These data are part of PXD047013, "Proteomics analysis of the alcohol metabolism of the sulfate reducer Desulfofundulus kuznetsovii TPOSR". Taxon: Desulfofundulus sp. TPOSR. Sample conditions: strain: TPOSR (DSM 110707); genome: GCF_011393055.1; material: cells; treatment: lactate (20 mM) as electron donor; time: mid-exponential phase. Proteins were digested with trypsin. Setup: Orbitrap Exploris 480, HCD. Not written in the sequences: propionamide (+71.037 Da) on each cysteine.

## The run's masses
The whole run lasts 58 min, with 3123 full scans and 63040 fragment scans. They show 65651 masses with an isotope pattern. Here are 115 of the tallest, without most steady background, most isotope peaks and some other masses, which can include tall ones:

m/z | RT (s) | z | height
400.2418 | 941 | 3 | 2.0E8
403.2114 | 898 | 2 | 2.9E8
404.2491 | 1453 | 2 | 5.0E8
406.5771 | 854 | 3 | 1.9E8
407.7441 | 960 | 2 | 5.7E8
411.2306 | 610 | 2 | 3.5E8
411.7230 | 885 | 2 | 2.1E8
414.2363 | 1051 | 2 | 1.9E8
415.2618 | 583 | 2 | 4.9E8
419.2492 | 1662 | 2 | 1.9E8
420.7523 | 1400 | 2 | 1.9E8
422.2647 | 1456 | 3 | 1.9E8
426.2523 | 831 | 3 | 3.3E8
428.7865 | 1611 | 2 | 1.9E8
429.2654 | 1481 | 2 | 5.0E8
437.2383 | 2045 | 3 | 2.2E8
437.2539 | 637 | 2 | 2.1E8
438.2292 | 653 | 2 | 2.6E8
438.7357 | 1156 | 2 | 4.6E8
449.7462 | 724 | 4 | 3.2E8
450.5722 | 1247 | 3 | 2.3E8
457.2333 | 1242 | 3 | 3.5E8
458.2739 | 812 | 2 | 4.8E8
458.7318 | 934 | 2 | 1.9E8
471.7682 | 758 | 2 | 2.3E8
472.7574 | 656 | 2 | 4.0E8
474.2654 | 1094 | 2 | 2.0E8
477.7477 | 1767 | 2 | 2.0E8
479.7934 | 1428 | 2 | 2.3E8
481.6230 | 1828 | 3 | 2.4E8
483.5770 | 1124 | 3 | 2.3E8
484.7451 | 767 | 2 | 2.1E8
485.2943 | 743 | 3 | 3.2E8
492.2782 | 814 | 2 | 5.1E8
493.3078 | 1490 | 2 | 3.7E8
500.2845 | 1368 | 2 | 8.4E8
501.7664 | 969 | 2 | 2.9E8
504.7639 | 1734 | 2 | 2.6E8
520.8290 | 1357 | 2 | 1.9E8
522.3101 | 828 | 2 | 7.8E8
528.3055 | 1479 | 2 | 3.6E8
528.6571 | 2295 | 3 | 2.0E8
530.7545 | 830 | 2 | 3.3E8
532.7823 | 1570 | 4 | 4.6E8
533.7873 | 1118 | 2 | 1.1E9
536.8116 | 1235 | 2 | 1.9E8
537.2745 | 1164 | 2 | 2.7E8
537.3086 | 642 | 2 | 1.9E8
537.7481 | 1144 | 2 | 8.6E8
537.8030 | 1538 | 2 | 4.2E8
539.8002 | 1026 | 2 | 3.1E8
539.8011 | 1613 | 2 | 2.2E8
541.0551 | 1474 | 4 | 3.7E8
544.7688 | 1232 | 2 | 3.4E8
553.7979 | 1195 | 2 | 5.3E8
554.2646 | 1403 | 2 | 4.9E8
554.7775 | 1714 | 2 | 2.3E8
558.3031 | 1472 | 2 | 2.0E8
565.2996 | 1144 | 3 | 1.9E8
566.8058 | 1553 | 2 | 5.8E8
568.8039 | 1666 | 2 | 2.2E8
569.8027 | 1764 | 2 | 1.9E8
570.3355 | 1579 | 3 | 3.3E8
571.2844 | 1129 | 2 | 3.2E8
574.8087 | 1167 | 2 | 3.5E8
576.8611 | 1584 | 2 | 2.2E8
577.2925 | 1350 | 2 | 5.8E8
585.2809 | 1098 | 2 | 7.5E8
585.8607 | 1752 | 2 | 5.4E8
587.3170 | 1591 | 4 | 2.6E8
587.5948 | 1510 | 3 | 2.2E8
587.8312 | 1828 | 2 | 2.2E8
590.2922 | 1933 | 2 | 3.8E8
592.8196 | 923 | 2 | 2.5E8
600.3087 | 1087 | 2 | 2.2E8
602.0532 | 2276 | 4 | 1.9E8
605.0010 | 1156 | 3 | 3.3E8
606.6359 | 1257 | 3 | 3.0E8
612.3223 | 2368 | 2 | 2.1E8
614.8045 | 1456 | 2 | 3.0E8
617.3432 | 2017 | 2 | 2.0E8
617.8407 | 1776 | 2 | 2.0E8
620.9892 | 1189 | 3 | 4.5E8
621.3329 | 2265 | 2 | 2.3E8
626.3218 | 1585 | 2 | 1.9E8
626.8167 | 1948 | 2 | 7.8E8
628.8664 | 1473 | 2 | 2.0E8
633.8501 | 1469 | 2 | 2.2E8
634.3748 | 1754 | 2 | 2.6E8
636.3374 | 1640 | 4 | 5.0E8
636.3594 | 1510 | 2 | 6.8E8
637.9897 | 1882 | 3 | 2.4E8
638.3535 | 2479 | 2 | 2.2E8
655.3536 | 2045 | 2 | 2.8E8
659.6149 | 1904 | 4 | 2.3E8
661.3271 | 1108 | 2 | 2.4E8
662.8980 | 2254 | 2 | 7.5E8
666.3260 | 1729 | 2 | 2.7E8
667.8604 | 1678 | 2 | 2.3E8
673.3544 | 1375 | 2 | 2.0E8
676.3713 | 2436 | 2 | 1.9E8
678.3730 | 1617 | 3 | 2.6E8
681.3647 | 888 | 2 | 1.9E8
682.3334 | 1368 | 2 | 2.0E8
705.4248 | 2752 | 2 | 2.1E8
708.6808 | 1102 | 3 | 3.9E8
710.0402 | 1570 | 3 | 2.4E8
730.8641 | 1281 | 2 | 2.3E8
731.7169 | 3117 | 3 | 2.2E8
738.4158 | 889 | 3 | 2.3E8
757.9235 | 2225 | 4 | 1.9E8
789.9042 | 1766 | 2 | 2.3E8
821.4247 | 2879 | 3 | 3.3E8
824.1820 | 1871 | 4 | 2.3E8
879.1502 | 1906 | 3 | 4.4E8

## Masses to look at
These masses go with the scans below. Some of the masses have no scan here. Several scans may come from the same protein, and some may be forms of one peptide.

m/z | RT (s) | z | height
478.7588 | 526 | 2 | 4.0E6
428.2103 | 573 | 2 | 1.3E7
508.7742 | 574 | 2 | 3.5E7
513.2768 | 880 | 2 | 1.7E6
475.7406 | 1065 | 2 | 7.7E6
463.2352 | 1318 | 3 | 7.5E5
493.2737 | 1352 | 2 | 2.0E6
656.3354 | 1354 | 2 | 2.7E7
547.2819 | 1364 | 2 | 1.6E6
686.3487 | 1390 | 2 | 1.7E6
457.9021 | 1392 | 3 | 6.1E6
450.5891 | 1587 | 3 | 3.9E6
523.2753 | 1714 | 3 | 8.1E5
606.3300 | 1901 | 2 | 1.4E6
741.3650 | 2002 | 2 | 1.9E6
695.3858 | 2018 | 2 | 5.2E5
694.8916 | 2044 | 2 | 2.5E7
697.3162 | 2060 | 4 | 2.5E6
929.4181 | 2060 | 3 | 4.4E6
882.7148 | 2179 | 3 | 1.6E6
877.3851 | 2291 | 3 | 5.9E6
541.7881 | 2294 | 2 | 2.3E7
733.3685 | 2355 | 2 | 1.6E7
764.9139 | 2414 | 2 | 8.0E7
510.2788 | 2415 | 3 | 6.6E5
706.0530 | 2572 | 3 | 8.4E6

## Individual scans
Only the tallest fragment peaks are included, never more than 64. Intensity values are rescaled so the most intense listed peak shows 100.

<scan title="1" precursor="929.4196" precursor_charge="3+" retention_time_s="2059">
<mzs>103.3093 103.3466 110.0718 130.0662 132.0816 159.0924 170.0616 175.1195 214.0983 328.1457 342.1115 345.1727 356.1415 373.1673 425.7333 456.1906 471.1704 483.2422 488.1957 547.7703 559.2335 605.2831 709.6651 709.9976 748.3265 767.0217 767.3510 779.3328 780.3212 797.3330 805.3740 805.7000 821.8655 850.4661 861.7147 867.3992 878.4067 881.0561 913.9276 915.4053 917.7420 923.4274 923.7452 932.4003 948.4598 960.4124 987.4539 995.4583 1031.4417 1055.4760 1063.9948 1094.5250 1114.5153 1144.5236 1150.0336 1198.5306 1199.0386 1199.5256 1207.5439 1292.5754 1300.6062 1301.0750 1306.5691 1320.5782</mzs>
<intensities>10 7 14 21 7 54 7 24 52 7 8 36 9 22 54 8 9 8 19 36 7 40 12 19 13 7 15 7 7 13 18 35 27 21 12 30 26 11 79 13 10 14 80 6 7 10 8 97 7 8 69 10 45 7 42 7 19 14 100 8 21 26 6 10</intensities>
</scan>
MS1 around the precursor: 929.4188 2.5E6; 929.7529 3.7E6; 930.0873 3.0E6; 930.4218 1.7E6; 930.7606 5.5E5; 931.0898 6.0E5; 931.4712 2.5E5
What each peak is: y_1 +R at 175.1195; y_7 at 850.4661; y_7^2 at 425.7333; y_8^2 +D at 483.2422; y_9 +E at 1094.5250; y_9^2 at 547.7703; y_10^2 +D at 605.2831; y_13^2 +NGD at 748.3265; y_14^2 +F at 821.8655; y_15^2 +L at 878.4067; y_16^2 +A at 913.9276; y_17^2 +Y at 995.4583; y_18^2 +H at 1063.9948; y_19^2 +T at 1114.5153; y_20^2 +A at 1150.0336; y_20^3 at 767.0217; y_21^2 +D at 1207.5439; b_2 +WW at 373.1673; b_3 +D at 488.1957; b_4 +A at 559.2335; b_6 +TH at 797.3330; b_7 +Y at 960.4124; b_8 +A at 1031.4417; b_9 +L at 1144.5236; b_22^2 at 1306.5691; y_8-NH3 at 948.4598; y_18-NH3^2 at 1055.4760; y_21-H2O^2 at 1198.5306; y_21-NH3^2 at 1199.0386; b_6-H2O at 779.3328; a_2 at 345.1727; precursor-H2O^3 at 923.4274; precursor-NH3^3 at 923.7452; imm(H) at 110.0718; imm(W) at 159.0924; y_20^3 iso1 at 767.3510
Putative IDs:
- WWDATHYALFNGDDEDSTTMVRR | 99%
Source protein: Fe-S oxidoreductase (SAMN02745219_02671, A0A1M6JQL7, Desulfofundulus thermosubterraneus)

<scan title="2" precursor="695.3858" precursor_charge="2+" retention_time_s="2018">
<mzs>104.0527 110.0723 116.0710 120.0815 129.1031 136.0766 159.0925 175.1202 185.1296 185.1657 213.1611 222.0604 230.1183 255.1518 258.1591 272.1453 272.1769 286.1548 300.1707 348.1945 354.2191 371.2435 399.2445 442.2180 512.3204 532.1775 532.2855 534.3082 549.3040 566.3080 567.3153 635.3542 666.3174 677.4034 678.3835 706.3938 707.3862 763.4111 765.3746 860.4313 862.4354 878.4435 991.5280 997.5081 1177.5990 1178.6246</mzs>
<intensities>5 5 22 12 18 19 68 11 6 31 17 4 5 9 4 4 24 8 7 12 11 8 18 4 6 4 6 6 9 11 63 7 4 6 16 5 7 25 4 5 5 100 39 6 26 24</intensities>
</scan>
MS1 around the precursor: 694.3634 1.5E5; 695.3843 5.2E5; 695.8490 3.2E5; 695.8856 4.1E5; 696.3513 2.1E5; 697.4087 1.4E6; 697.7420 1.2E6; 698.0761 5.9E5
What each peak is: y_1 +R at 175.1202; y_3 +PV at 371.2435; y_4 +Y at 534.3082; y_5 +T at 635.3542; y_6 +A at 706.3938; y_7 +G at 763.4111; y_8 +N(+0.98) at 878.4435; y_9 +L at 991.5280; y_10 +W at 1177.5990; b_2 +IV at 213.1611; b_3 +W at 399.2445; b_4 +L at 512.3204; y_3-NH3 at 354.2191; y_8-H2O at 860.4313; a_2 at 185.1657; WL-CO internal at 272.1769; VW internal at 286.1548; WL internal at 300.1707; imm(Y) at 136.0766; imm(W) at 159.0925
Putative IDs:
- IVWLN(+0.98)GATYPVR | 99%
Source protein: Fe-S oxidoreductase (SAMN02745219_02671, A0A1M6JQL7, Desulfofundulus thermosubterraneus)

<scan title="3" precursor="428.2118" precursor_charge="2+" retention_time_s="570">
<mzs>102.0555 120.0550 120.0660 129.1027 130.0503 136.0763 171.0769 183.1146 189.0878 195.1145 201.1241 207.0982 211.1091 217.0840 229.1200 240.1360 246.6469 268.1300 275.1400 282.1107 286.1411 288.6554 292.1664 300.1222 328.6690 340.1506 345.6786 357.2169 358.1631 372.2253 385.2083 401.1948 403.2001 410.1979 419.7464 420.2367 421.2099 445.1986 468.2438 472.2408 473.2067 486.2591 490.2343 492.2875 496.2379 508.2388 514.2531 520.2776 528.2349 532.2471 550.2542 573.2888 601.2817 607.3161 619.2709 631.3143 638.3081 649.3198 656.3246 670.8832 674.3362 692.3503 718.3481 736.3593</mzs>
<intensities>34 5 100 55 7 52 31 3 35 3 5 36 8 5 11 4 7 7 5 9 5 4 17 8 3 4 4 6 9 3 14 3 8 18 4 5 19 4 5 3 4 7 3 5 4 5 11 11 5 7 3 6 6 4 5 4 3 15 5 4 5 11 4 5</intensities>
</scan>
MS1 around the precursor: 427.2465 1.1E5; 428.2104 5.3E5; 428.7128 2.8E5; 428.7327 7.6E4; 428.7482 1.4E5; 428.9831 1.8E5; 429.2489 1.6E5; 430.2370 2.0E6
What each peak is: y_1 +T at 120.0660; y_2 +S at 207.0982; y_6 at 692.3503; b_2 +YK at 292.1664; b_3 +E at 421.2099; b_4 +V at 520.2776; b_5 +E at 649.3198; b_6 +S at 736.3593; y_1-H2O at 102.0555; y_2-H2O at 189.0878; y_6-H2O at 674.3362; b_2-NH3 at 275.1400; b_3-H2O at 403.2001; b_5-H2O at 631.3143; b_6-H2O at 718.3481; EV-CO internal at 201.1241; EV-H2O internal at 211.1091; ES internal at 217.0840; EV internal at 229.1200; EVE-H2O internal at 340.1506; KEV internal at 357.2169; EVE internal at 358.1631; KEVE internal at 486.2591; imm(Y) at 136.0763
Putative IDs:
- YKEVEST | 99%
Source protein: Solute:Na+ symporter, SSS family (SAMN02745219_02828, A0A1M6KAJ2, Desulfofundulus thermosubterraneus)

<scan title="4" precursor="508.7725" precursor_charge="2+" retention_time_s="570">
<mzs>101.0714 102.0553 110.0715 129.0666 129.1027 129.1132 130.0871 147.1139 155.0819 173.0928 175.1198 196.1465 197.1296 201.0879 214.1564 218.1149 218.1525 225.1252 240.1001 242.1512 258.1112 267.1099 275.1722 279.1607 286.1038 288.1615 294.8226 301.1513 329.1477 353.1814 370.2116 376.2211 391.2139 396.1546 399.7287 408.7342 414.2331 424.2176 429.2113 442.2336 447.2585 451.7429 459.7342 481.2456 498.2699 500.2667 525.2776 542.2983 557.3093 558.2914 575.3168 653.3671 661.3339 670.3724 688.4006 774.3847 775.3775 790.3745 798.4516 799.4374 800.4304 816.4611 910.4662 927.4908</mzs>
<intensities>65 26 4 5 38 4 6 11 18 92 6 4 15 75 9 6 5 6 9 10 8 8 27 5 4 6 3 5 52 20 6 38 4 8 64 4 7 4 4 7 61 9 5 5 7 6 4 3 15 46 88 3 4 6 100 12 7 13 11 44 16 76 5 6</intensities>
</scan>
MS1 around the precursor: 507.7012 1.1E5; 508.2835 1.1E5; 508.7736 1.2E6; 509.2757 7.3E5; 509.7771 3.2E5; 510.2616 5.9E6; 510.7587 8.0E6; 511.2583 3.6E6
What each peak is: y_1 +K at 147.1139; y_2 +A at 218.1525; y_3 +G at 275.1722; y_4 +T at 376.2211; y_5 +A at 447.2585; y_6 +Q at 575.3168; y_6^2 at 288.1615; y_7 +I at 688.4006; y_8 +Q at 816.4611; y_8^2 at 408.7342; b_2 +AE at 201.0879; b_3 +Q at 329.1477; b_4 +I at 442.2336; y_1-H2O at 129.1027; y_1-NH3 at 130.0871; y_6-H2O at 557.3093; y_6-NH3 at 558.2914; y_6-H2O^2 at 279.1607; y_8-H2O at 798.4516; y_8-NH3 at 799.4374; y_8-H2O^2 at 399.7287; y_9-H2O at 927.4908; b_4-H2O at 424.2176; a_2 at 173.0928; a_3 at 301.1513; precursor-NH3^2 at 500.2667; GA internal at 129.0666; QI-CO internal at 214.1564; EQ-H2O internal at 240.1001; QI internal at 242.1512; EQ internal at 258.1112; QIQ internal at 370.2116; imm(Q) at 101.0714; imm(E) at 102.0553
Putative IDs:
- AEQIQATGAK | 99%
Source protein: Fe-S oxidoreductase (SAMN02745219_02671, A0A1M6JQL7, Desulfofundulus thermosubterraneus)

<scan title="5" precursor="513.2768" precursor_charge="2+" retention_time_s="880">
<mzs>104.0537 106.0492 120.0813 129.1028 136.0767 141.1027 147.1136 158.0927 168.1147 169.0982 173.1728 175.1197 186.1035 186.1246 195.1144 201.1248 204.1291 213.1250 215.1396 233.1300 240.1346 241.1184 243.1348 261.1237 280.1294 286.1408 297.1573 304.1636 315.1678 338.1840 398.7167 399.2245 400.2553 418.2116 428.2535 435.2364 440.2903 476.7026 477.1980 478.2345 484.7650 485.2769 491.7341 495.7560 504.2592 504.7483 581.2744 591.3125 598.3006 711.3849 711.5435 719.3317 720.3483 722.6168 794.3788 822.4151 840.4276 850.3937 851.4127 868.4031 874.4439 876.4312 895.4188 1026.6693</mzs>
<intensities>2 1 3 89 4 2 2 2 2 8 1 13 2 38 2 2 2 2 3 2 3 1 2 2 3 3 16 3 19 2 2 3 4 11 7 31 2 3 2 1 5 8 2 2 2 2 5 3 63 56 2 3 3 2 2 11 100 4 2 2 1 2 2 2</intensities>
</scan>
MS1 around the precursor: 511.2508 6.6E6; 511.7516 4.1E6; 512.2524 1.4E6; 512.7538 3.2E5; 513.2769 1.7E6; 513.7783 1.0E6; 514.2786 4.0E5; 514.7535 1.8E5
What each peak is: y_1 +R at 175.1197; y_2 +Y at 338.1840; y_3 +P at 435.2364; y_4 +Y at 598.3006; y_5 +I at 711.3849; y_6 +E at 840.4276; y_7^2 +K at 484.7650; b_2 +GK at 186.1246; b_3 +E at 315.1678; b_4 +I at 428.2535; b_5 +Y at 591.3125; y_1-NH3 at 158.0927; y_3-NH3 at 418.2116; y_4-NH3 at 581.2744; y_6-H2O at 822.4151; b_2-H2O at 168.1147; b_2-NH3 at 169.0982; b_3-H2O at 297.1573; a_4 at 400.2553; EI-CO internal at 215.1396; YP-CO internal at 233.1300; EI internal at 243.1348; YP internal at 261.1237; imm(Y) at 136.0767
Putative IDs:
- GKEIYPYR | 99%
Source protein: Fe-S oxidoreductase (SAMN02745219_02671, A0A1M6JQL7, Desulfofundulus thermosubterraneus)

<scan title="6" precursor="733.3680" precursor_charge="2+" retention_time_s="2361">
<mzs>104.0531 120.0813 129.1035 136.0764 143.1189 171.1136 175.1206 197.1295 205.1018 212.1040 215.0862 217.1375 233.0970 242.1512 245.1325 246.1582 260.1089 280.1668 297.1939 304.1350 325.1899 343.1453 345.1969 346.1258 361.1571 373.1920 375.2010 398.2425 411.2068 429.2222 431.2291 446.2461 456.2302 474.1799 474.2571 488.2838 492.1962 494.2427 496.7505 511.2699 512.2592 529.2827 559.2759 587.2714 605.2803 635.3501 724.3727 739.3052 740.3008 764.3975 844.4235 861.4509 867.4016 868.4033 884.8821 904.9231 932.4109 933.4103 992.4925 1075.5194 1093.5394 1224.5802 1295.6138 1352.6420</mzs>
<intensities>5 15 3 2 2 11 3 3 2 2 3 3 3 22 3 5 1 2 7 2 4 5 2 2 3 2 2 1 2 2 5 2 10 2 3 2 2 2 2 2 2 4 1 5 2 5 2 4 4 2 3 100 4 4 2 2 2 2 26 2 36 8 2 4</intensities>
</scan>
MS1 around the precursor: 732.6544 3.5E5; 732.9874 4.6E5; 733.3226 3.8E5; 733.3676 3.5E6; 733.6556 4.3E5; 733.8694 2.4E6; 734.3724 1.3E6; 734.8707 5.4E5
What each peak is: y_1 +R at 175.1206; y_2 +A at 246.1582; y_3 +E at 375.2010; y_4 +L at 488.2838; y_5 +F at 635.3501; y_6 +E at 764.3975; y_7 +P at 861.4509; y_7^2 at 431.2291; y_8 +M at 992.4925; y_8^2 at 496.7505; y_9 +T at 1093.5394; y_10 +M at 1224.5802; y_11 +A at 1295.6138; y_12 +G at 1352.6420; b_2 +LG at 171.1136; b_3 +A at 242.1512; b_4 +M at 373.1920; b_6 +TM at 605.2803; y_7-NH3 at 844.4235; y_9-H2O at 1075.5194; b_5-H2O at 456.2302; b_6-H2O at 587.2714; a_2 at 143.1189; a_4 at 345.1969; MT-CO internal at 205.1018; MT-H2O internal at 215.0862; MT internal at 233.0970; GAM internal at 260.1089; AMT internal at 304.1350; GAMT internal at 361.1571; imm(M) at 104.0531; imm(F) at 120.0813
Putative IDs:
- LGAMTMPEFLEAR | 99%
Source protein: Solute:Na+ symporter, SSS family (SAMN02745219_02828, A0A1M6KAJ2, Desulfofundulus thermosubterraneus)

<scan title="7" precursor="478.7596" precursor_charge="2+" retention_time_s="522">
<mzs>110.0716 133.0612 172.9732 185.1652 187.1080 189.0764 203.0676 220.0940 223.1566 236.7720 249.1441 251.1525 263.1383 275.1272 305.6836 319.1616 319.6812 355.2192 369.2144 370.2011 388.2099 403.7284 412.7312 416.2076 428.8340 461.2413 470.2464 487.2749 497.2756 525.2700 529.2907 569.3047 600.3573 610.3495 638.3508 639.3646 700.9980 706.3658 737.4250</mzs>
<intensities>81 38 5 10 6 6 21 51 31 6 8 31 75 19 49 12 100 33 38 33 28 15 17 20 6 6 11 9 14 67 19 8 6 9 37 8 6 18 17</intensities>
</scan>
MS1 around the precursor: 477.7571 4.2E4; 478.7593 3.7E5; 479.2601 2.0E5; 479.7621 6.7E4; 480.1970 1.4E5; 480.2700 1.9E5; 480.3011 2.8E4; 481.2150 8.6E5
What each peak is: y_1 +N at 133.0612; y_2 +S at 220.0940; y_3 +V at 319.1616; y_5 +HL at 569.3047; y_6 +H at 706.3658; b_2 +HI at 251.1525; b_3 +H at 388.2099; b_4 +H at 525.2700; b_4^2 at 263.1383; b_5 +L at 638.3508; b_5^2 at 319.6812; b_6 +V at 737.4250; b_6^2 at 369.2144; b_7^2 +S at 412.7312; y_2-NH3 at 203.0676; b_3-H2O at 370.2011; b_7-H2O^2 at 403.7284; a_2 at 223.1566; a_4 at 497.2756; precursor-NH3^2 at 470.2464; VS internal at 187.1080; HH internal at 275.1272; imm(H) at 110.0716
Putative IDs:
- HIHHLVSN | 99%
Source protein: Fe-S oxidoreductase (SAMN02745219_02671, A0A1M6JQL7, Desulfofundulus thermosubterraneus)

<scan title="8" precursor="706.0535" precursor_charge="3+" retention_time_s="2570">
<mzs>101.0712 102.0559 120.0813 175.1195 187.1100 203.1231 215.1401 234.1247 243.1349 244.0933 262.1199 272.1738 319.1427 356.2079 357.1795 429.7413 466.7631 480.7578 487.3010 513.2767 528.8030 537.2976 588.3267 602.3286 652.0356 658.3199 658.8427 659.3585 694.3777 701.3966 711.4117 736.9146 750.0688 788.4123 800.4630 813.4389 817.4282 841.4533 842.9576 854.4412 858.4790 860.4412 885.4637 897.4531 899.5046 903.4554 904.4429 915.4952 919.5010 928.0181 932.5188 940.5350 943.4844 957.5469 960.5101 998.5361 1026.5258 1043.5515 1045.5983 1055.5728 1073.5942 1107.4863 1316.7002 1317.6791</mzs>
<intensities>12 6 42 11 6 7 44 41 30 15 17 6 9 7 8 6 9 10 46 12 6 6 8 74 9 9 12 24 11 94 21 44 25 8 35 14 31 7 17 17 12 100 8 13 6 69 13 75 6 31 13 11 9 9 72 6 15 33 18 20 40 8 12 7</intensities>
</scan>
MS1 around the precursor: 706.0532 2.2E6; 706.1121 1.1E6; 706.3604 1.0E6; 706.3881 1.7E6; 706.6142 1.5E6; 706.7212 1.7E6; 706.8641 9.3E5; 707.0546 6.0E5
What each peak is: y_1 +R at 175.1195; y_4 +AQI at 487.3010; y_5 +D at 602.3286; y_6 +V at 701.3966; y_7 +V at 800.4630; y_8 +D at 915.4952; y_9 +Q at 1043.5515; y_15^2 at 842.9576; y_16^2 +L at 899.5046; y_17^2 +G at 928.0181; b_2 +NF at 262.1199; b_3 +G at 319.1427; b_5 +LR at 588.3267; b_6 +A at 659.3585; b_8 +PG at 813.4389; b_9 +F at 960.5101; b_9^2 at 480.7578; b_10 +L at 1073.5942; b_10^2 at 537.2976; b_12^2 +QD at 658.8427; y_9-NH3 at 1026.5258; y_9-H2O^2 at 513.2767; y_17-NH3^2 at 919.5010; b_9-NH3 at 943.4844; b_10-H2O at 1055.5728; a_2 at 234.1247; a_9 at 932.5188; a_10 at 1045.5983; QD internal at 244.0933; LQD internal at 357.1795; PGFLQD internal at 658.3199; imm(Q) at 101.0712; imm(F) at 120.0813
Putative IDs:
- NFGLRAPGFLQDVVDAQIR | 99%
Source protein: Fe-S oxidoreductase (SAMN02745219_02671, A0A1M6JQL7, Desulfofundulus thermosubterraneus)

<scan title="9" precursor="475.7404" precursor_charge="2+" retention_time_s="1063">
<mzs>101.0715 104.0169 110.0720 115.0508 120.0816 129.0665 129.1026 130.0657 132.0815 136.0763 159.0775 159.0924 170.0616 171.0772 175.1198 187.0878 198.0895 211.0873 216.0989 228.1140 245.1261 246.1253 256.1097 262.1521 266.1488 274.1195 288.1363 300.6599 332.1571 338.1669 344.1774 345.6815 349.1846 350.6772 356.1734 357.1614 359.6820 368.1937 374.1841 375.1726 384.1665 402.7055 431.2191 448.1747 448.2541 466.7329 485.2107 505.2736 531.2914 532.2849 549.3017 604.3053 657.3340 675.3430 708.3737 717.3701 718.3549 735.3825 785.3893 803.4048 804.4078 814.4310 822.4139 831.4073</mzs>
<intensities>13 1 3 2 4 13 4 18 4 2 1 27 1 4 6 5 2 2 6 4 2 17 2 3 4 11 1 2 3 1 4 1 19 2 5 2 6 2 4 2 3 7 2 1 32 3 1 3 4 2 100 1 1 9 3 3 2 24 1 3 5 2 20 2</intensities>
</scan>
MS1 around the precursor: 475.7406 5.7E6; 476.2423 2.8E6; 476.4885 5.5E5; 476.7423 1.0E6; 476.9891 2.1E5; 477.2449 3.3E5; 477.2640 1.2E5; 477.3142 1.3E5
What each peak is: y_1 +R at 175.1198; y_2 +S at 262.1521; y_3 +S at 349.1846; y_4 +V at 448.2541; y_5 +T at 549.3017; y_6 +W at 735.3825; y_6^2 at 368.1937; y_7 +S at 822.4139; b_2 +GA at 129.0665; b_3 +S at 216.0989; y_2-NH3 at 245.1261; y_3-NH3 at 332.1571; y_5-H2O at 531.2914; y_5-H2O^2 at 266.1488; y_6-H2O at 717.3701; y_6-NH3 at 718.3549; y_6-NH3^2 at 359.6820; y_7-H2O at 804.4078; y_7-H2O^2 at 402.7055; b_3-H2O at 198.0895; b_4-H2O at 384.1665; a_2 at 101.0715; precursor-H2O^2 at 466.7329; AS internal at 159.0775; SW-CO internal at 246.1253; SW-H2O internal at 256.1097; SW internal at 274.1195; WT internal at 288.1363; imm(W) at 159.0924
Putative IDs:
- GASWTVSSR | 99%
Source protein: Fe-S oxidoreductase (SAMN02745219_02671, A0A1M6JQL7, Desulfofundulus thermosubterraneus)

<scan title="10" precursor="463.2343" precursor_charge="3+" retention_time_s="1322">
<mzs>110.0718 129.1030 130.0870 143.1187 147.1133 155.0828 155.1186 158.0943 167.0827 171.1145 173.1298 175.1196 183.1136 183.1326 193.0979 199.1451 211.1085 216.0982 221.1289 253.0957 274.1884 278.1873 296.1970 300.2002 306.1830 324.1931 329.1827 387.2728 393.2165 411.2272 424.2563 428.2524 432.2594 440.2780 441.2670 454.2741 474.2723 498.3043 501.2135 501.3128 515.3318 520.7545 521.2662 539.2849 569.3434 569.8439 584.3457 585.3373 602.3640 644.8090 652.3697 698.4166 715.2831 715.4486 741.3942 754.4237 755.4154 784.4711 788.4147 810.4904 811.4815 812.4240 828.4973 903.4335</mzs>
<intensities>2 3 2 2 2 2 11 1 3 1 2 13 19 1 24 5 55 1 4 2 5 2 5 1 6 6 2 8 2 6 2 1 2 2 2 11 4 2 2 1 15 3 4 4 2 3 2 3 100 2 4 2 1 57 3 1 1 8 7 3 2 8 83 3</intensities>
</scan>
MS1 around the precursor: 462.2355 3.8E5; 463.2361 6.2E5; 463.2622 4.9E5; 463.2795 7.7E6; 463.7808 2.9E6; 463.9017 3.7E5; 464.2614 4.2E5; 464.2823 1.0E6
What each peak is: y_1 +R at 175.1196; y_2 +V at 274.1884; y_3 +L at 387.2728; y_4 +N at 501.3128; y_6 +P(+15.99)C at 788.4147; y_7 +D at 903.4335; y_8^2 +H at 520.7545; y_10^2 +TF at 644.8090; b_8^2 at 501.2135; y_1-NH3 at 158.0943; b_2-H2O at 183.1136; a_2 at 173.1298; imm(H) at 110.0718
Putative IDs:
- VTFHDP(+15.99)CNLVR | 40%
- anything else | 60%
Source protein: Fe-S oxidoreductase (SAMN02745219_02671, A0A1M6JQL7, Desulfofundulus thermosubterraneus), if the peptide is right

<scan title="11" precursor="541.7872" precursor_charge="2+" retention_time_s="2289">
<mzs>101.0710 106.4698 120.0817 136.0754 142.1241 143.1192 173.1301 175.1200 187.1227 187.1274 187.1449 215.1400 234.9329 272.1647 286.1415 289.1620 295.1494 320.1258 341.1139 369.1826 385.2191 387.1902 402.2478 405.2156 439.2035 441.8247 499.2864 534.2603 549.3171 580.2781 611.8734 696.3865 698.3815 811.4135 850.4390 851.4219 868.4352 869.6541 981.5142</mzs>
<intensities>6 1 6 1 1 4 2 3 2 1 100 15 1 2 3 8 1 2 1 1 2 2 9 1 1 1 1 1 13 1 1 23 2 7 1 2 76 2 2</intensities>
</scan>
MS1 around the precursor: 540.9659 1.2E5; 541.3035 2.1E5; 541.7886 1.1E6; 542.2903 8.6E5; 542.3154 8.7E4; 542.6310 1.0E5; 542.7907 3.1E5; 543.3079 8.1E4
What each peak is: y_1 +R at 175.1200; y_3 +GG at 289.1620; y_4 +L at 402.2478; y_5 +F at 549.3171; y_6 +F at 696.3865; y_7 +D at 811.4135; y_8 +G at 868.4352; y_9 +L at 981.5142; b_2 +TL at 215.1400; b_3 +G at 272.1647; b_4 +D at 387.1902; b_5 +F at 534.2603; y_4-NH3 at 385.2191; b_4-H2O at 369.1826; a_2 at 187.1449; LGD internal at 286.1415; GDF internal at 320.1258; imm(F) at 120.0817
Putative IDs:
- TLGDFFLGGR | 99%
Source protein: Solute:Na+ symporter, SSS family (SAMN02745219_02828, A0A1M6KAJ2, Desulfofundulus thermosubterraneus)

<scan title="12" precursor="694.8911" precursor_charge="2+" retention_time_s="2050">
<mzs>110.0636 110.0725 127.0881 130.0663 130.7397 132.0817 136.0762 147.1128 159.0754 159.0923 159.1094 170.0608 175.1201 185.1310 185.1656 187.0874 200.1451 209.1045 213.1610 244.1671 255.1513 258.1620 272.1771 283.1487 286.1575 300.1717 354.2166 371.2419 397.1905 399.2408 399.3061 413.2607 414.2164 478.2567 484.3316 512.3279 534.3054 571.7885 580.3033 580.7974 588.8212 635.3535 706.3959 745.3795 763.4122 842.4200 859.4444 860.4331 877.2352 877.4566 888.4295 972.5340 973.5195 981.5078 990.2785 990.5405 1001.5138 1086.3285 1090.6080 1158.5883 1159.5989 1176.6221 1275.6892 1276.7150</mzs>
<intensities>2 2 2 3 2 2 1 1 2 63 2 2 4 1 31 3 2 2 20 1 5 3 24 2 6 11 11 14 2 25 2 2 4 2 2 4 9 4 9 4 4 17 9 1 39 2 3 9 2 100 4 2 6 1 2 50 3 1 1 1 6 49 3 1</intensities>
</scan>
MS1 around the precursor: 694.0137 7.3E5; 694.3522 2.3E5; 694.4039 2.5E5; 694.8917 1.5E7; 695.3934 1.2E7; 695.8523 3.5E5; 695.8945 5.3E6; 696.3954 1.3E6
Compared with scan 2, this peptide measures about 0.99 Da lighter. The peaks in common include scan 2's b_3, b_4, y_1, y_3, y_4, y_5, y_6 and y_7. Moved by the same mass: scan 2's y_8 to 877.4566, y_9 to 990.5405, y_10 to 1176.6221.
What each peak is: y_1 +R at 175.1201; y_3 +PV at 371.2419; y_4 +Y at 534.3054; y_5 +T at 635.3535; y_6 +A at 706.3959; y_7 +G at 763.4122; y_8 +N at 877.4566; y_9 +L at 990.5405; y_10 +W at 1176.6221; y_11 +V at 1275.6892; b_2 +IV at 213.1610; b_3 +W at 399.2408; b_4 +L at 512.3279; y_3-NH3 at 354.2166; y_8-H2O at 859.4444; y_8-NH3 at 860.4331; y_9-H2O at 972.5340; y_9-NH3 at 973.5195; y_10-NH3 at 1159.5989; y_10-NH3^2 at 580.3033; b_9-NH3 at 1001.5138; a_2 at 185.1656; a_4 at 484.3316; VW-CO internal at 258.1620; WL-CO internal at 272.1771; VW internal at 286.1575; WL internal at 300.1717; WLN internal at 414.2164; imm(Y) at 136.0762; imm(W) at 159.0923
Putative IDs:
- IVWLNGATYPVR | 98%
Source protein: Fe-S oxidoreductase (SAMN02745219_02671, A0A1M6JQL7, Desulfofundulus thermosubterraneus)

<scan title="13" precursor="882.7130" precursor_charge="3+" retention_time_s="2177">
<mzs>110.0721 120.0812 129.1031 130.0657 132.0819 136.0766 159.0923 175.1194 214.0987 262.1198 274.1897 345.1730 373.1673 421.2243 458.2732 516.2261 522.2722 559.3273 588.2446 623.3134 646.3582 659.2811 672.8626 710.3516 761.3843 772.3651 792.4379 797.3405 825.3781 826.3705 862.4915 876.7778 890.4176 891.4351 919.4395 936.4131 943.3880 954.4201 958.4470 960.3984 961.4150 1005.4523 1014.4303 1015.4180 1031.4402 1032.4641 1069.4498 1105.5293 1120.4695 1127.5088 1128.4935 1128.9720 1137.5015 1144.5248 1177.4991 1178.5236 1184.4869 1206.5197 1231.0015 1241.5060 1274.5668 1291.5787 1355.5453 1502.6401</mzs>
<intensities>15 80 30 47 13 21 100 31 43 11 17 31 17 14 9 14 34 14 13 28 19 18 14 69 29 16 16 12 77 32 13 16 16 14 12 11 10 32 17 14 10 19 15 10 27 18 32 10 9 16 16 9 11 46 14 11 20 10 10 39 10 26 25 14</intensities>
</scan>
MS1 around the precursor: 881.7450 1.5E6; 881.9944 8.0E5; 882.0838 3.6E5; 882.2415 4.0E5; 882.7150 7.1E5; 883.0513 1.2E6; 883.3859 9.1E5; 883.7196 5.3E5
Compared with scan 1, this peptide measures about 140.12 Da lighter. Recurring here: scan 1's b_2, b_6, b_7, b_8, b_9 and y_1. Shifted by that mass, divided by the ion's charge: scan 1's y_7 to 710.3516 (y_6 here), y_9 to 954.4201 (y_8 here), y_21^2 to 1137.5015 (y_20^2 here).
What each peak is: y_1 +R at 175.1194; y_2 +V at 274.1897; y_3 +M(+15.99) at 421.2243; y_4 +T at 522.2722; y_5 +T at 623.3134; y_6 +S at 710.3516; y_7 +D at 825.3781; y_8 +E at 954.4201; y_9 +D at 1069.4498; y_10 +D at 1184.4869; y_11 +G at 1241.5060; y_12 +N at 1355.5453; y_20^2 at 1137.5015; b_2 +WW at 373.1673; b_6 at 797.3405; b_7 +Y at 960.3984; b_8 +A at 1031.4402; b_8^2 at 516.2261; b_9 +L at 1144.5248; b_10 +F at 1291.5787; y_4-CH4SO at 458.2732; y_6-CH4SO at 646.3582; y_7-CH4SO at 761.3843; y_8-H2O at 936.4131; y_9-CH4SO at 1005.4523; y_11-CH4SO at 1177.4991; y_20-H2O^2 at 1128.4935; y_20-NH3^2 at 1128.9720; a_2 at 345.1730; FN internal at 262.1198; imm(H) at 110.0721; imm(F) at 120.0812; imm(Y) at 136.0766; imm(W) at 159.0923
Putative IDs:
- WWDATHYALFNGDDEDSTTM(+15.99)VR | 99%
Source protein: Fe-S oxidoreductase (SAMN02745219_02671, A0A1M6JQL7, Desulfofundulus thermosubterraneus)

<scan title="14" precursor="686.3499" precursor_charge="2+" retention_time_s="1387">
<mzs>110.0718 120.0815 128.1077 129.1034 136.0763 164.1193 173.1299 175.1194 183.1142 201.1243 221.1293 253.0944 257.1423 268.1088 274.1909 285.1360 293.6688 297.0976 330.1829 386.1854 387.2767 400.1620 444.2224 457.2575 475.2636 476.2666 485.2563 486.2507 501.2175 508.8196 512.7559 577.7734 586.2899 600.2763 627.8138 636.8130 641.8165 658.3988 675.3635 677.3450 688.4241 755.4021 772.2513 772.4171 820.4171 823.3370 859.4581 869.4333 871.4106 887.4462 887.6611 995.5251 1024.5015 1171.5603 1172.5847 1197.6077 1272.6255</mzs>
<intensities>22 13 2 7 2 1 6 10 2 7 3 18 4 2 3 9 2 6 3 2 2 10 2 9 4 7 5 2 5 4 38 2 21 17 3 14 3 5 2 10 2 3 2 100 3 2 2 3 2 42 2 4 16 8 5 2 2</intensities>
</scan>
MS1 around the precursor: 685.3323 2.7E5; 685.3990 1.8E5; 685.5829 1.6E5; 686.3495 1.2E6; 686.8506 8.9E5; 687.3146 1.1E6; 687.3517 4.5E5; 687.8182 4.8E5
What each peak is: y_1 +R at 175.1194; y_2 +V at 274.1909; y_3 +L at 387.2767; y_5 +CN at 675.3635; y_6 +P at 772.4171; y_7 +D at 887.4462; y_7^2 at 444.2224; y_8 +H at 1024.5015; y_8^2 at 512.7559; y_9 +F at 1171.5603; y_9^2 at 586.2899; y_10 +T at 1272.6255; y_10^2 at 636.8130; b_2 +VT at 201.1243; b_4 +FH at 485.2563; b_5 +D at 600.2763; y_7-H2O at 869.4333; y_9-NH3^2 at 577.7734; y_10-H2O^2 at 627.8138; b_2-H2O at 183.1142; b_3-H2O at 330.1829; a_2 at 173.1299; a_4 at 457.2575; precursor-H2O^2 at 677.3450; HD internal at 253.0944; FH-CO internal at 257.1423; FH internal at 285.1360; TFH internal at 386.1854; FHD internal at 400.1620; imm(H) at 110.0718; imm(F) at 120.0815
Putative IDs:
- VTFHDPCNLVR | 99%
Source protein: Fe-S oxidoreductase (SAMN02745219_02671, A0A1M6JQL7, Desulfofundulus thermosubterraneus)

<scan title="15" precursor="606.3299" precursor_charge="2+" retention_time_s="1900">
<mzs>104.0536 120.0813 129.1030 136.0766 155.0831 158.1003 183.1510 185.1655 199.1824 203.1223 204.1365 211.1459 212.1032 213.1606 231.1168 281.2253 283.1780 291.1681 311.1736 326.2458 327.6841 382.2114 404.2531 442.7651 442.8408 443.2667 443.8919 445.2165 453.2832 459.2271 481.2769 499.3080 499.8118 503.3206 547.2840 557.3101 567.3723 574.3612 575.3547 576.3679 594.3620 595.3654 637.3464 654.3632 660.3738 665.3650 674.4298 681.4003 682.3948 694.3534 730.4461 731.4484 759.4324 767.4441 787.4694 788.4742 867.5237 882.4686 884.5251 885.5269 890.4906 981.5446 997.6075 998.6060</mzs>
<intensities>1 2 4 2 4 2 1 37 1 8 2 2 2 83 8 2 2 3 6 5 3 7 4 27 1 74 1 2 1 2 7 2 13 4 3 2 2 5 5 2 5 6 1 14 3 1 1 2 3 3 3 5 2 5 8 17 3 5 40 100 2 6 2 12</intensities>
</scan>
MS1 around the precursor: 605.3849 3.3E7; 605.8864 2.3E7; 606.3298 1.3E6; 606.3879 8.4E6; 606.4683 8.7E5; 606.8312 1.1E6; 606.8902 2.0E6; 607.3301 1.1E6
What each peak is: y_5 at 557.3101; y_6 +P at 654.3632; y_6^2 at 327.6841; y_7 +L at 767.4441; y_8 +D at 882.4686; y_9 +V at 981.5446; b_2 +MV at 231.1168; b_4 +VD at 445.2165; b_6-H2O at 637.3464; a_2 at 203.1223; imm(M) at 104.0536
Putative IDs:
- MVVDLPPGLRD | 75%
- anything else | 25%
Source protein: Ribosome maturation factor RimM (rimM, A0A1M6KUY4, Desulfofundulus thermosubterraneus), if the peptide is right
Probable second peptide in the scan: VIIPGGVAVLSGK (2+), giving y_2 at 204.1365; b_2 at 213.1606; y_3 at 291.1681; b_3 at 326.2458; y_4 at 404.2531; y_5 at 503.3206; y_6 at 574.3612; y_8 at 730.4461; y_9 at 787.4694; y_10 at 884.5251; y_11 at 997.6075

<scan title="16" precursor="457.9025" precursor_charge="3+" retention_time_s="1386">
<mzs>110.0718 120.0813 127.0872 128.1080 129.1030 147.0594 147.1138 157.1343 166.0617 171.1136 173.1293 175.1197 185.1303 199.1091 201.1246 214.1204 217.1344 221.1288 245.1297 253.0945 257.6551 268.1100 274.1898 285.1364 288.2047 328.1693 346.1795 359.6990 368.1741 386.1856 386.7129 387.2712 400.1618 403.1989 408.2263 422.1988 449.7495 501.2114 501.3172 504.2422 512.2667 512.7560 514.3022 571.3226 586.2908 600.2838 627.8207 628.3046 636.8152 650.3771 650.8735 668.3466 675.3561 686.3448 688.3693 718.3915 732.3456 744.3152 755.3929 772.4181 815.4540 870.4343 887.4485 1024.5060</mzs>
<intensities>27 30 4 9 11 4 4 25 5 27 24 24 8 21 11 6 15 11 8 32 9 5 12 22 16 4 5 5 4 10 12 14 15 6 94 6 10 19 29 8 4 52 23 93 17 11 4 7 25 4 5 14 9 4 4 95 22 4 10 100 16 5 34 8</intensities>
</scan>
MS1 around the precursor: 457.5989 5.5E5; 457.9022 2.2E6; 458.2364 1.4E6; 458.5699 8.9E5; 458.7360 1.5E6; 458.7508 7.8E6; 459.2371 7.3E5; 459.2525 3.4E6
The same neutral mass as scan 14, in a different charge state and at about the same time. The peaks in common include that scan's y_2, y_3, y_6, y_7, y_8, y_8^2, y_9^2 and y_10^2.
What each peak is: y_1 +R at 175.1197; y_2 +V at 274.1898; y_3 +L at 387.2712; y_4 +N at 501.3172; y_6 +PC at 772.4181; y_6^2 at 386.7129; y_7 +D at 887.4485; y_8 +H at 1024.5060; y_8^2 at 512.7560; y_9^2 +F at 586.2908; y_10^2 +T at 636.8152; b_2 +VT at 201.1246; b_5 +FHD at 600.2838; y_6-NH3 at 755.3929; y_8-NH3^2 at 504.2422; y_10-NH3^2 at 628.3046; a_2 at 173.1293; precursor^2 at 686.3448; TFH-H2O internal at 368.1741; TFH internal at 386.1856; FHD internal at 400.1618; TFHD internal at 501.2114; imm(H) at 110.0718; imm(F) at 120.0813
Putative IDs:
- VTFHDPCNLVR | 99%
Source protein: Fe-S oxidoreductase (SAMN02745219_02671, A0A1M6JQL7, Desulfofundulus thermosubterraneus)
Probable second peptide in the scan: TPFGPELR (2+), giving b_2 at 199.1091; y_2 at 288.2047; b_3 at 346.1795; b_4 at 403.1989; y_4 at 514.3022; y_5 at 571.3226; y_6 at 718.3915

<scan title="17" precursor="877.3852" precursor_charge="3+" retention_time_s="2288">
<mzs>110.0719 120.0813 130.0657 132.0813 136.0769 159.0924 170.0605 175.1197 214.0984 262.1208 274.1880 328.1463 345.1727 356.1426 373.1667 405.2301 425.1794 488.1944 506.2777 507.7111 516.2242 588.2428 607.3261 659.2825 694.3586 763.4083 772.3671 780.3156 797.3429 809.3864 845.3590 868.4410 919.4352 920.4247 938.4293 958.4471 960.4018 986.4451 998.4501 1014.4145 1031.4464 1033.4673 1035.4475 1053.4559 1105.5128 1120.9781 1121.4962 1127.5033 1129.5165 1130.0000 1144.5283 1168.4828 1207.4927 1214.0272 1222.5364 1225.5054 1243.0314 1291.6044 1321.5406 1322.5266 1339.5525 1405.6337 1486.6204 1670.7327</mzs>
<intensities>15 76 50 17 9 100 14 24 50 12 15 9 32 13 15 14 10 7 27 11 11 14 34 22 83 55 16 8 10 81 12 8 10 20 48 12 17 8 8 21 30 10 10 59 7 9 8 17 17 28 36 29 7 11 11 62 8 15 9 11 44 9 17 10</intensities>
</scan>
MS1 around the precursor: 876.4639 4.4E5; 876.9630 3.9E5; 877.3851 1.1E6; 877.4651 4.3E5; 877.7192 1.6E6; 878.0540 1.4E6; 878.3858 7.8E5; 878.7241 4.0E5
Against scan 13, the neutral mass is about 15.98 Da lighter. The peaks in common include that scan's b_6, b_7, b_8, b_8^2, b_9, b_10, y_1 and y_2. Shifted by that mass: that scan's y_3 to 405.2301, y_4 to 506.2777, y_5 to 607.3261, y_6 to 694.3586, y_7 to 809.3864.
What each peak is: y_1 +R at 175.1197; y_2 +V at 274.1880; y_3 +M at 405.2301; y_4 +T at 506.2777; y_5 +T at 607.3261; y_6 +S at 694.3586; y_7 +D at 809.3864; y_8 +E at 938.4293; y_9 +D at 1053.4559; y_10 +D at 1168.4828; y_11 +G at 1225.5054; y_12 +N at 1339.5525; y_13 +F at 1486.6204; y_15 +AL at 1670.7327; y_21^2 at 1222.5364; b_2 +WW at 373.1667; b_3 +D at 488.1944; b_6 +ATH at 797.3429; b_7 +Y at 960.4018; b_8 +A at 1031.4464; b_8^2 at 516.2242; b_9 +L at 1144.5283; b_10 +F at 1291.6044; b_11 +N at 1405.6337; y_8-H2O at 920.4247; y_9-H2O at 1035.4475; y_11-H2O at 1207.4927; y_12-H2O at 1321.5406; y_12-NH3 at 1322.5266; y_20-NH3^2 at 1120.9781; y_21-NH3^2 at 1214.0272; a_2 at 345.1727; FN internal at 262.1208; DATH internal at 425.1794; imm(H) at 110.0719; imm(F) at 120.0813; imm(Y) at 136.0769; imm(W) at 159.0924
Putative IDs:
- WWDATHYALFNGDDEDSTTMVR | 99%
Source protein: Fe-S oxidoreductase (SAMN02745219_02671, A0A1M6JQL7, Desulfofundulus thermosubterraneus)

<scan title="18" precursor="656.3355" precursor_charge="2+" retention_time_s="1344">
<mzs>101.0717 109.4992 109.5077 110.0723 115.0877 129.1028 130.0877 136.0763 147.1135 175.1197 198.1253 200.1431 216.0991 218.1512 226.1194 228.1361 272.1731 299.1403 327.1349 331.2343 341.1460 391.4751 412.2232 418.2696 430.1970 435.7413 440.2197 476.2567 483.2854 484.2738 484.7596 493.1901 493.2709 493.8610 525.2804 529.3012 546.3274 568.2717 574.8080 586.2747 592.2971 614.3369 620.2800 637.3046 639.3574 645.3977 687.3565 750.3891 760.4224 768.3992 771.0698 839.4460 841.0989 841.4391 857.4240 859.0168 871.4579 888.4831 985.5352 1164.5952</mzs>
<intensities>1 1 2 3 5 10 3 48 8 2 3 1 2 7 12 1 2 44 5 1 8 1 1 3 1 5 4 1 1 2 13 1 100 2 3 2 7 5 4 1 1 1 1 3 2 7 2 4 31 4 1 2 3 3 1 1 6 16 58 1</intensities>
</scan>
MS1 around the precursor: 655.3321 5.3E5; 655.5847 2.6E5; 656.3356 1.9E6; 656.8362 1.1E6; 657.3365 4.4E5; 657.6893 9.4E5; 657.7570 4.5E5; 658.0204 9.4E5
What each peak is: y_1 +K at 147.1135; y_2 +A at 218.1512; y_3 +I at 331.2343; y_4 +S at 418.2696; y_5 +Q at 546.3274; y_6 +V at 645.3977; y_7 +D at 760.4224; y_8 +Q at 888.4831; y_9 +P at 985.5352; y_9^2 at 493.2709; y_10^2 +Y at 574.8080; b_2 +YY at 327.1349; y_1-H2O at 129.1028; y_1-NH3 at 130.0877; y_5-NH3 at 529.3012; y_8-NH3 at 871.4579; y_8-H2O^2 at 435.7413; y_9-NH3^2 at 484.7596; a_2 at 299.1403; PQ-CO internal at 198.1253; QS internal at 216.0991; PQ internal at 226.1194; VQ internal at 228.1361; PQD internal at 341.1460; DVQS internal at 430.1970; PQDV internal at 440.2197; PQDVQ internal at 568.2717; imm(Q) at 101.0717; imm(Y) at 136.0763
Putative IDs:
- YYPQDVQSIAK | 99%
Source protein: Fe-S oxidoreductase (SAMN02745219_02671, A0A1M6JQL7, Desulfofundulus thermosubterraneus)

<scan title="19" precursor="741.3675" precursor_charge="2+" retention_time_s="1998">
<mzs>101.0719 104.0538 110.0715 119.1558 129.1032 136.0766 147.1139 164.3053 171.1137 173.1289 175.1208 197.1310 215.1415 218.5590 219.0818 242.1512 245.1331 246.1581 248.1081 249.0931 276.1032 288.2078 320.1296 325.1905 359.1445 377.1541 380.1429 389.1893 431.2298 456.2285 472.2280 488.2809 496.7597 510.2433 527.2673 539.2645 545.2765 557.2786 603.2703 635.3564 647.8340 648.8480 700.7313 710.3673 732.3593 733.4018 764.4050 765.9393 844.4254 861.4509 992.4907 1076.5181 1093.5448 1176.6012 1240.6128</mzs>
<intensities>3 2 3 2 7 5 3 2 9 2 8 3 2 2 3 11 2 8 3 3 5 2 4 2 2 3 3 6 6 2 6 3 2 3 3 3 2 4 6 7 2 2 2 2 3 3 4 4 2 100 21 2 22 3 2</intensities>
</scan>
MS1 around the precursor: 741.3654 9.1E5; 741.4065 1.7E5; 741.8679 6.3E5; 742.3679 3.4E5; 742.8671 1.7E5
Against scan 6, the neutral mass is about 16.00 Da heavier. Recurring here: that scan's y_2, y_4, y_5, y_6, y_7, y_7^2, y_8 and y_9. Shifted by that mass: scan 6's b_4 to 389.1893.
What each peak is: y_1 +R at 175.1208; y_2 +A at 246.1581; y_4 +LE at 488.2809; y_5 +F at 635.3564; y_6 +E at 764.4050; y_7 +P at 861.4509; y_7^2 at 431.2298; y_8 +M at 992.4907; y_9 +T at 1093.5448; b_2 +LG at 171.1137; b_3 +A at 242.1512; b_4 +M(+15.99) at 389.1893; y_7-NH3 at 844.4254; y_9-NH3 at 1076.5181; b_4-CH4SO at 325.1905; b_5-H2O at 472.2280; b_6-CH4SO at 557.2786; b_6-H2O at 603.2703; precursor-H2O^2 at 732.3593; AM(+15.99) internal at 219.0818; M(+15.99)T internal at 249.0931; GAM(+15.99) internal at 276.1032; AM(+15.99)T internal at 320.1296; GAM(+15.99)T internal at 377.1541; imm(M) at 104.0538
Putative IDs:
- LGAM(+15.99)TMPEFLEAR | 99%
Source protein: Solute:Na+ symporter, SSS family (SAMN02745219_02828, A0A1M6KAJ2, Desulfofundulus thermosubterraneus)

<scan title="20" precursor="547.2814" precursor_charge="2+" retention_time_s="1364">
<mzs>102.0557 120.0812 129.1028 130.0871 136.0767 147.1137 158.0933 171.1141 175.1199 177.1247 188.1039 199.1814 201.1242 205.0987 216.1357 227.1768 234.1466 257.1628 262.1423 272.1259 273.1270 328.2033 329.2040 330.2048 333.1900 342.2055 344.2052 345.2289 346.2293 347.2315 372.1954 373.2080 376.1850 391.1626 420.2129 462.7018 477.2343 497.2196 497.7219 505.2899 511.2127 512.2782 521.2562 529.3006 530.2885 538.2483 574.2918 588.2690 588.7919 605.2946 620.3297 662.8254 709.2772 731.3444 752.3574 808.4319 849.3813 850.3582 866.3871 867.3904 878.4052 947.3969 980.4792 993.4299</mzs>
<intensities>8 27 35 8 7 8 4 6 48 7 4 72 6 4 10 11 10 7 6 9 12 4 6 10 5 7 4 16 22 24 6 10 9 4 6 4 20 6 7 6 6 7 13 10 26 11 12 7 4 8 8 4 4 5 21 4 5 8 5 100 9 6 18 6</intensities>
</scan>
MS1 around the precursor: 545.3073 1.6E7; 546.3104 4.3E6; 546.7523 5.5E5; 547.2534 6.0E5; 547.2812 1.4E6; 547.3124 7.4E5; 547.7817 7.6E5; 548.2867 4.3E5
What each peak is: y_1 +K at 147.1137; y_2 +D at 262.1423; y_3 +N at 376.1850; y_4 +T at 477.2343; y_5 +Q at 605.2946; y_6 +F at 752.3574; y_7 +D at 867.3904; y_8 +I at 980.4792; b_2 +LI at 227.1768; b_3 +D at 342.2055; y_1-H2O at 129.1028; y_1-NH3 at 130.0871; y_5-NH3 at 588.2690; y_7-H2O at 849.3813; y_7-NH3 at 850.3582; a_2 at 199.1814; DFQ internal at 391.1626; imm(F) at 120.0812
Putative IDs:
- LIDFQTNDK | 99%
Source protein: CoA-substrate-specific enzyme activase, putative (SAMN02745219_02469, A0A1M6J059, Desulfofundulus thermosubterraneus)

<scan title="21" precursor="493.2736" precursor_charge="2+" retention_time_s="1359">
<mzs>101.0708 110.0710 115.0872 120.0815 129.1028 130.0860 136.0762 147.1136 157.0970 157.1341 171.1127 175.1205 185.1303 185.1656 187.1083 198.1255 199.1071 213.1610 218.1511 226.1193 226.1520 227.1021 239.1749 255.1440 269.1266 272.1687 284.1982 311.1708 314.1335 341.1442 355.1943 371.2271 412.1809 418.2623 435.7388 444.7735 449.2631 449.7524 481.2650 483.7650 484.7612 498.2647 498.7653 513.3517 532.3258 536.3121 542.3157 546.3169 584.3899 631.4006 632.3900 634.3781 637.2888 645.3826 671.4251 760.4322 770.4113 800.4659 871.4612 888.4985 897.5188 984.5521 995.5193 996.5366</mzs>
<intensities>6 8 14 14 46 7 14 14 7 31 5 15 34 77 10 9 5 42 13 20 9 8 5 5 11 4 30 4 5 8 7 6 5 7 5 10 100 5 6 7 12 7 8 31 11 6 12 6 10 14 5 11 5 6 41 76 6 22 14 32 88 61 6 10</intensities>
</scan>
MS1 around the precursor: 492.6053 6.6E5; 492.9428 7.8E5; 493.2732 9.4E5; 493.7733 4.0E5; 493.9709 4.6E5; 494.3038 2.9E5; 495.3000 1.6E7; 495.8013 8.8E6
Against scan 18, this peptide measures about 326.12 Da lighter. The peaks in common include that scan's y_1, y_2, y_4, y_5, y_6 and y_7.
What each peak is: y_1 +K at 147.1136; y_2 +A at 218.1511; y_4 +SI at 418.2623; y_5 +Q at 546.3169; y_6 +V at 645.3826; y_7 +D at 760.4322; b_2 +PQ at 226.1193; b_3 +D at 341.1442; y_1-H2O at 129.1028; y_1-NH3 at 130.0860; y_8-NH3 at 871.4612; y_8-H2O^2 at 435.7388; b_6-H2O at 637.2888; a_2 at 198.1255; precursor-NH3^2 at 484.7612; imm(Q) at 101.0708
Putative IDs:
- PQDVQSIAK | 99%
Source protein: Fe-S oxidoreductase (SAMN02745219_02671, A0A1M6JQL7, Desulfofundulus thermosubterraneus)

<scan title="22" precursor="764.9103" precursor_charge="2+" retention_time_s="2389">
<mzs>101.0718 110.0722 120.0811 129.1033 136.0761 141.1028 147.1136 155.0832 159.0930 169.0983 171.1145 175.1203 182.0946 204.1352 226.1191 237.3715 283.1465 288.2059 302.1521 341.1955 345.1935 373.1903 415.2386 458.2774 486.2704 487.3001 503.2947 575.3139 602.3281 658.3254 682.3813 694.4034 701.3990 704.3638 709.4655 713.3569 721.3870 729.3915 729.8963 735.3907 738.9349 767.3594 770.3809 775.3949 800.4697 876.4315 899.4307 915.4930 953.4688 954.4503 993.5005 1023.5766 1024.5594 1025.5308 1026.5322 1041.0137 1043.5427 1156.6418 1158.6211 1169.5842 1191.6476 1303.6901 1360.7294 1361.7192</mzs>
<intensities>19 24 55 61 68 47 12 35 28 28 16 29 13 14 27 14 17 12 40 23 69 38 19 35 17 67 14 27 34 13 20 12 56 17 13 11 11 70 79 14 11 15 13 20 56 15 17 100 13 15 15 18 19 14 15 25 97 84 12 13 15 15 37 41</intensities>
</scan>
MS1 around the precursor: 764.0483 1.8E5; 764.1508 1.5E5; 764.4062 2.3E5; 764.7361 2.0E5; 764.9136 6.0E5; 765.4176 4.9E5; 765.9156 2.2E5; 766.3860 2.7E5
Compared with scan 8, the neutral mass is about 587.33 Da lighter. Shared peaks include that scan's y_1, y_4, y_5, y_6, y_7, y_8 and y_9. Shifted by that mass: scan 8's b_10 to 486.2704 (b_5 here).
What each peak is: y_1 +R at 175.1203; y_2 +I at 288.2059; y_4 +AQ at 487.3001; y_5 +D at 602.3281; y_6 +V at 701.3990; y_7 +V at 800.4697; y_8 +D at 915.4930; y_9 +Q at 1043.5427; y_10 +L at 1156.6418; y_11 +F at 1303.6901; y_12 +G at 1360.7294; y_13^2 +P at 729.3915; b_2 +AP at 169.0983; b_3 +G at 226.1191; b_4 +F at 373.1903; b_5 +L at 486.2704; y_9-H2O at 1025.5308; y_9-NH3 at 1026.5322; a_2 at 141.1028; a_4 at 345.1935; a_5 at 458.2774; PG internal at 155.0832; PGF internal at 302.1521; PGFL internal at 415.2386; PGFLQD internal at 658.3254; imm(Q) at 101.0718; imm(F) at 120.0811; y_13^2 iso1 at 729.8963
Putative IDs:
- APGFLQDVVDAQIR | 99%
Source protein: Fe-S oxidoreductase (SAMN02745219_02671, A0A1M6JQL7, Desulfofundulus thermosubterraneus)

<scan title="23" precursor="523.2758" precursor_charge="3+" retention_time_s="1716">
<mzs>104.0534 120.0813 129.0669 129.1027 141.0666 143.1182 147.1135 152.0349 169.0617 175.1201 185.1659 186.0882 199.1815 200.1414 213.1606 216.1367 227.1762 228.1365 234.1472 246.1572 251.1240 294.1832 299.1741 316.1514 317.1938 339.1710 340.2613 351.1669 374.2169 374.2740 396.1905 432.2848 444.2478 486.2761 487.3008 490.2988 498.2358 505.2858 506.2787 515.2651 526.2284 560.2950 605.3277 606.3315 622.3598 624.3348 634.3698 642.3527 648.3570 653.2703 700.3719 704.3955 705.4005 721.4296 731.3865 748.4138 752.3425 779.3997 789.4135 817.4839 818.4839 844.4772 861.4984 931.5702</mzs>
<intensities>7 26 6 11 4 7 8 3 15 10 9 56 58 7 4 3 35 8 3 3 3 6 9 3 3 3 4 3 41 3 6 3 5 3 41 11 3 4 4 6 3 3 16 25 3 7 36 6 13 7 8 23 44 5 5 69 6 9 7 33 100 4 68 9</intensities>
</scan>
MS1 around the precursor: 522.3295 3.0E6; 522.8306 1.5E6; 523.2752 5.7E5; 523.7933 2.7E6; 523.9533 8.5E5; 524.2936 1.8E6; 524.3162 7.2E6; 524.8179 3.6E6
What each peak is: y_1 +K at 147.1135; y_2 +S at 234.1472; y_4 +VV at 432.2848; y_6 +SE at 648.3570; y_7 +M at 779.3997; b_2 +SK at 216.1367; b_4 +LD at 444.2478; b_6 +PT at 642.3527; b_7 +F at 789.4135; y_1-H2O at 129.1027; b_6-H2O at 624.3348; imm(M) at 104.0534; imm(F) at 120.0813
Putative IDs:
- SKLDPTFMSEVVSK | 90%
Source protein: Fe-S oxidoreductase (SAMN02745219_02671, A0A1M6JQL7, Desulfofundulus thermosubterraneus)

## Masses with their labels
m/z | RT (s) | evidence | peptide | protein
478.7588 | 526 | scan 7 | HIHHLVSN | Fe-S oxidoreductase (A0A1M6JQL7)
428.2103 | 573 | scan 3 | YKEVEST | Solute:Na+ symporter, SSS family (A0A1M6KAJ2)
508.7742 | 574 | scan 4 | AEQIQATGAK | Fe-S oxidoreductase (A0A1M6JQL7)
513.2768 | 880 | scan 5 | GKEIYPYR | Fe-S oxidoreductase (A0A1M6JQL7)
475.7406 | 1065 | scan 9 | GASWTVSSR | Fe-S oxidoreductase (A0A1M6JQL7)
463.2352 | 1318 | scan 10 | VTFHDP(+15.99)CNLVR (only a guess) | Fe-S oxidoreductase (A0A1M6JQL7), if the peptide is right
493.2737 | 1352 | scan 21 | PQDVQSIAK | Fe-S oxidoreductase (A0A1M6JQL7)
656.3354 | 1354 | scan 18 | YYPQDVQSIAK | Fe-S oxidoreductase (A0A1M6JQL7)
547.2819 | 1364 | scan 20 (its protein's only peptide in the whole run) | LIDFQTNDK | CoA-substrate-specific enzyme activase, putative (A0A1M6J059) (rests on one peptide)
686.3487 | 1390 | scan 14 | VTFHDPCNLVR | Fe-S oxidoreductase (A0A1M6JQL7)
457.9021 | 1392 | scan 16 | VTFHDPCNLVR | Fe-S oxidoreductase (A0A1M6JQL7)
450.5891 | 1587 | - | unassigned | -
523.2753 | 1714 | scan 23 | SKLDPTFMSEVVSK | Fe-S oxidoreductase (A0A1M6JQL7)
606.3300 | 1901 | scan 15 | MVVDLPPGLRD (uncertain) | rimM, if the peptide is right
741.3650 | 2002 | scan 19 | LGAM(+15.99)TMPEFLEAR | Solute:Na+ symporter, SSS family (A0A1M6KAJ2)
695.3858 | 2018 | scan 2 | IVWLN(+0.98)GATYPVR | Fe-S oxidoreductase (A0A1M6JQL7)
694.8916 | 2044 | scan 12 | IVWLNGATYPVR | Fe-S oxidoreductase (A0A1M6JQL7)
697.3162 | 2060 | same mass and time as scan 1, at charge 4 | WWDATHYALFNGDDEDSTTMVRR | Fe-S oxidoreductase (A0A1M6JQL7)
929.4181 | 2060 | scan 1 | WWDATHYALFNGDDEDSTTMVRR | Fe-S oxidoreductase (A0A1M6JQL7)
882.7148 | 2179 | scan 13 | WWDATHYALFNGDDEDSTTM(+15.99)VR | Fe-S oxidoreductase (A0A1M6JQL7)
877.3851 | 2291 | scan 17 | WWDATHYALFNGDDEDSTTMVR | Fe-S oxidoreductase (A0A1M6JQL7)
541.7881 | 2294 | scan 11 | TLGDFFLGGR | Solute:Na+ symporter, SSS family (A0A1M6KAJ2)
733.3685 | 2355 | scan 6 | LGAMTMPEFLEAR | Solute:Na+ symporter, SSS family (A0A1M6KAJ2)
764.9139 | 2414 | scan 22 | APGFLQDVVDAQIR | Fe-S oxidoreductase (A0A1M6JQL7)
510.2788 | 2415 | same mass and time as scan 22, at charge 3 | APGFLQDVVDAQIR | Fe-S oxidoreductase (A0A1M6JQL7)
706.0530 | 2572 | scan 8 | NFGLRAPGFLQDVVDAQIR | Fe-S oxidoreductase (A0A1M6JQL7)

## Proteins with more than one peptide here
- Scans 1, 2, 4, 5, 7, 8, 9, 12, 13, 14, 16, 17, 18, 21, 22 and 23: 13 peptides of Fe-S oxidoreductase (SAMN02745219_02671, A0A1M6JQL7, Desulfofundulus thermosubterraneus). These scans cover residues 7-20, 106-124, 178-188, 194-225, 255-266, 292-302, 344-351, 359-368 and 396-403 of its 417 residues. Scan 10 may belong here too.
- Scans 3, 6, 11 and 19: 3 peptides of Solute:Na+ symporter, SSS family (SAMN02745219_02828, A0A1M6KAJ2, Desulfofundulus thermosubterraneus). These scans cover residues 26-35, 101-113 and 500-506 of its 506 residues.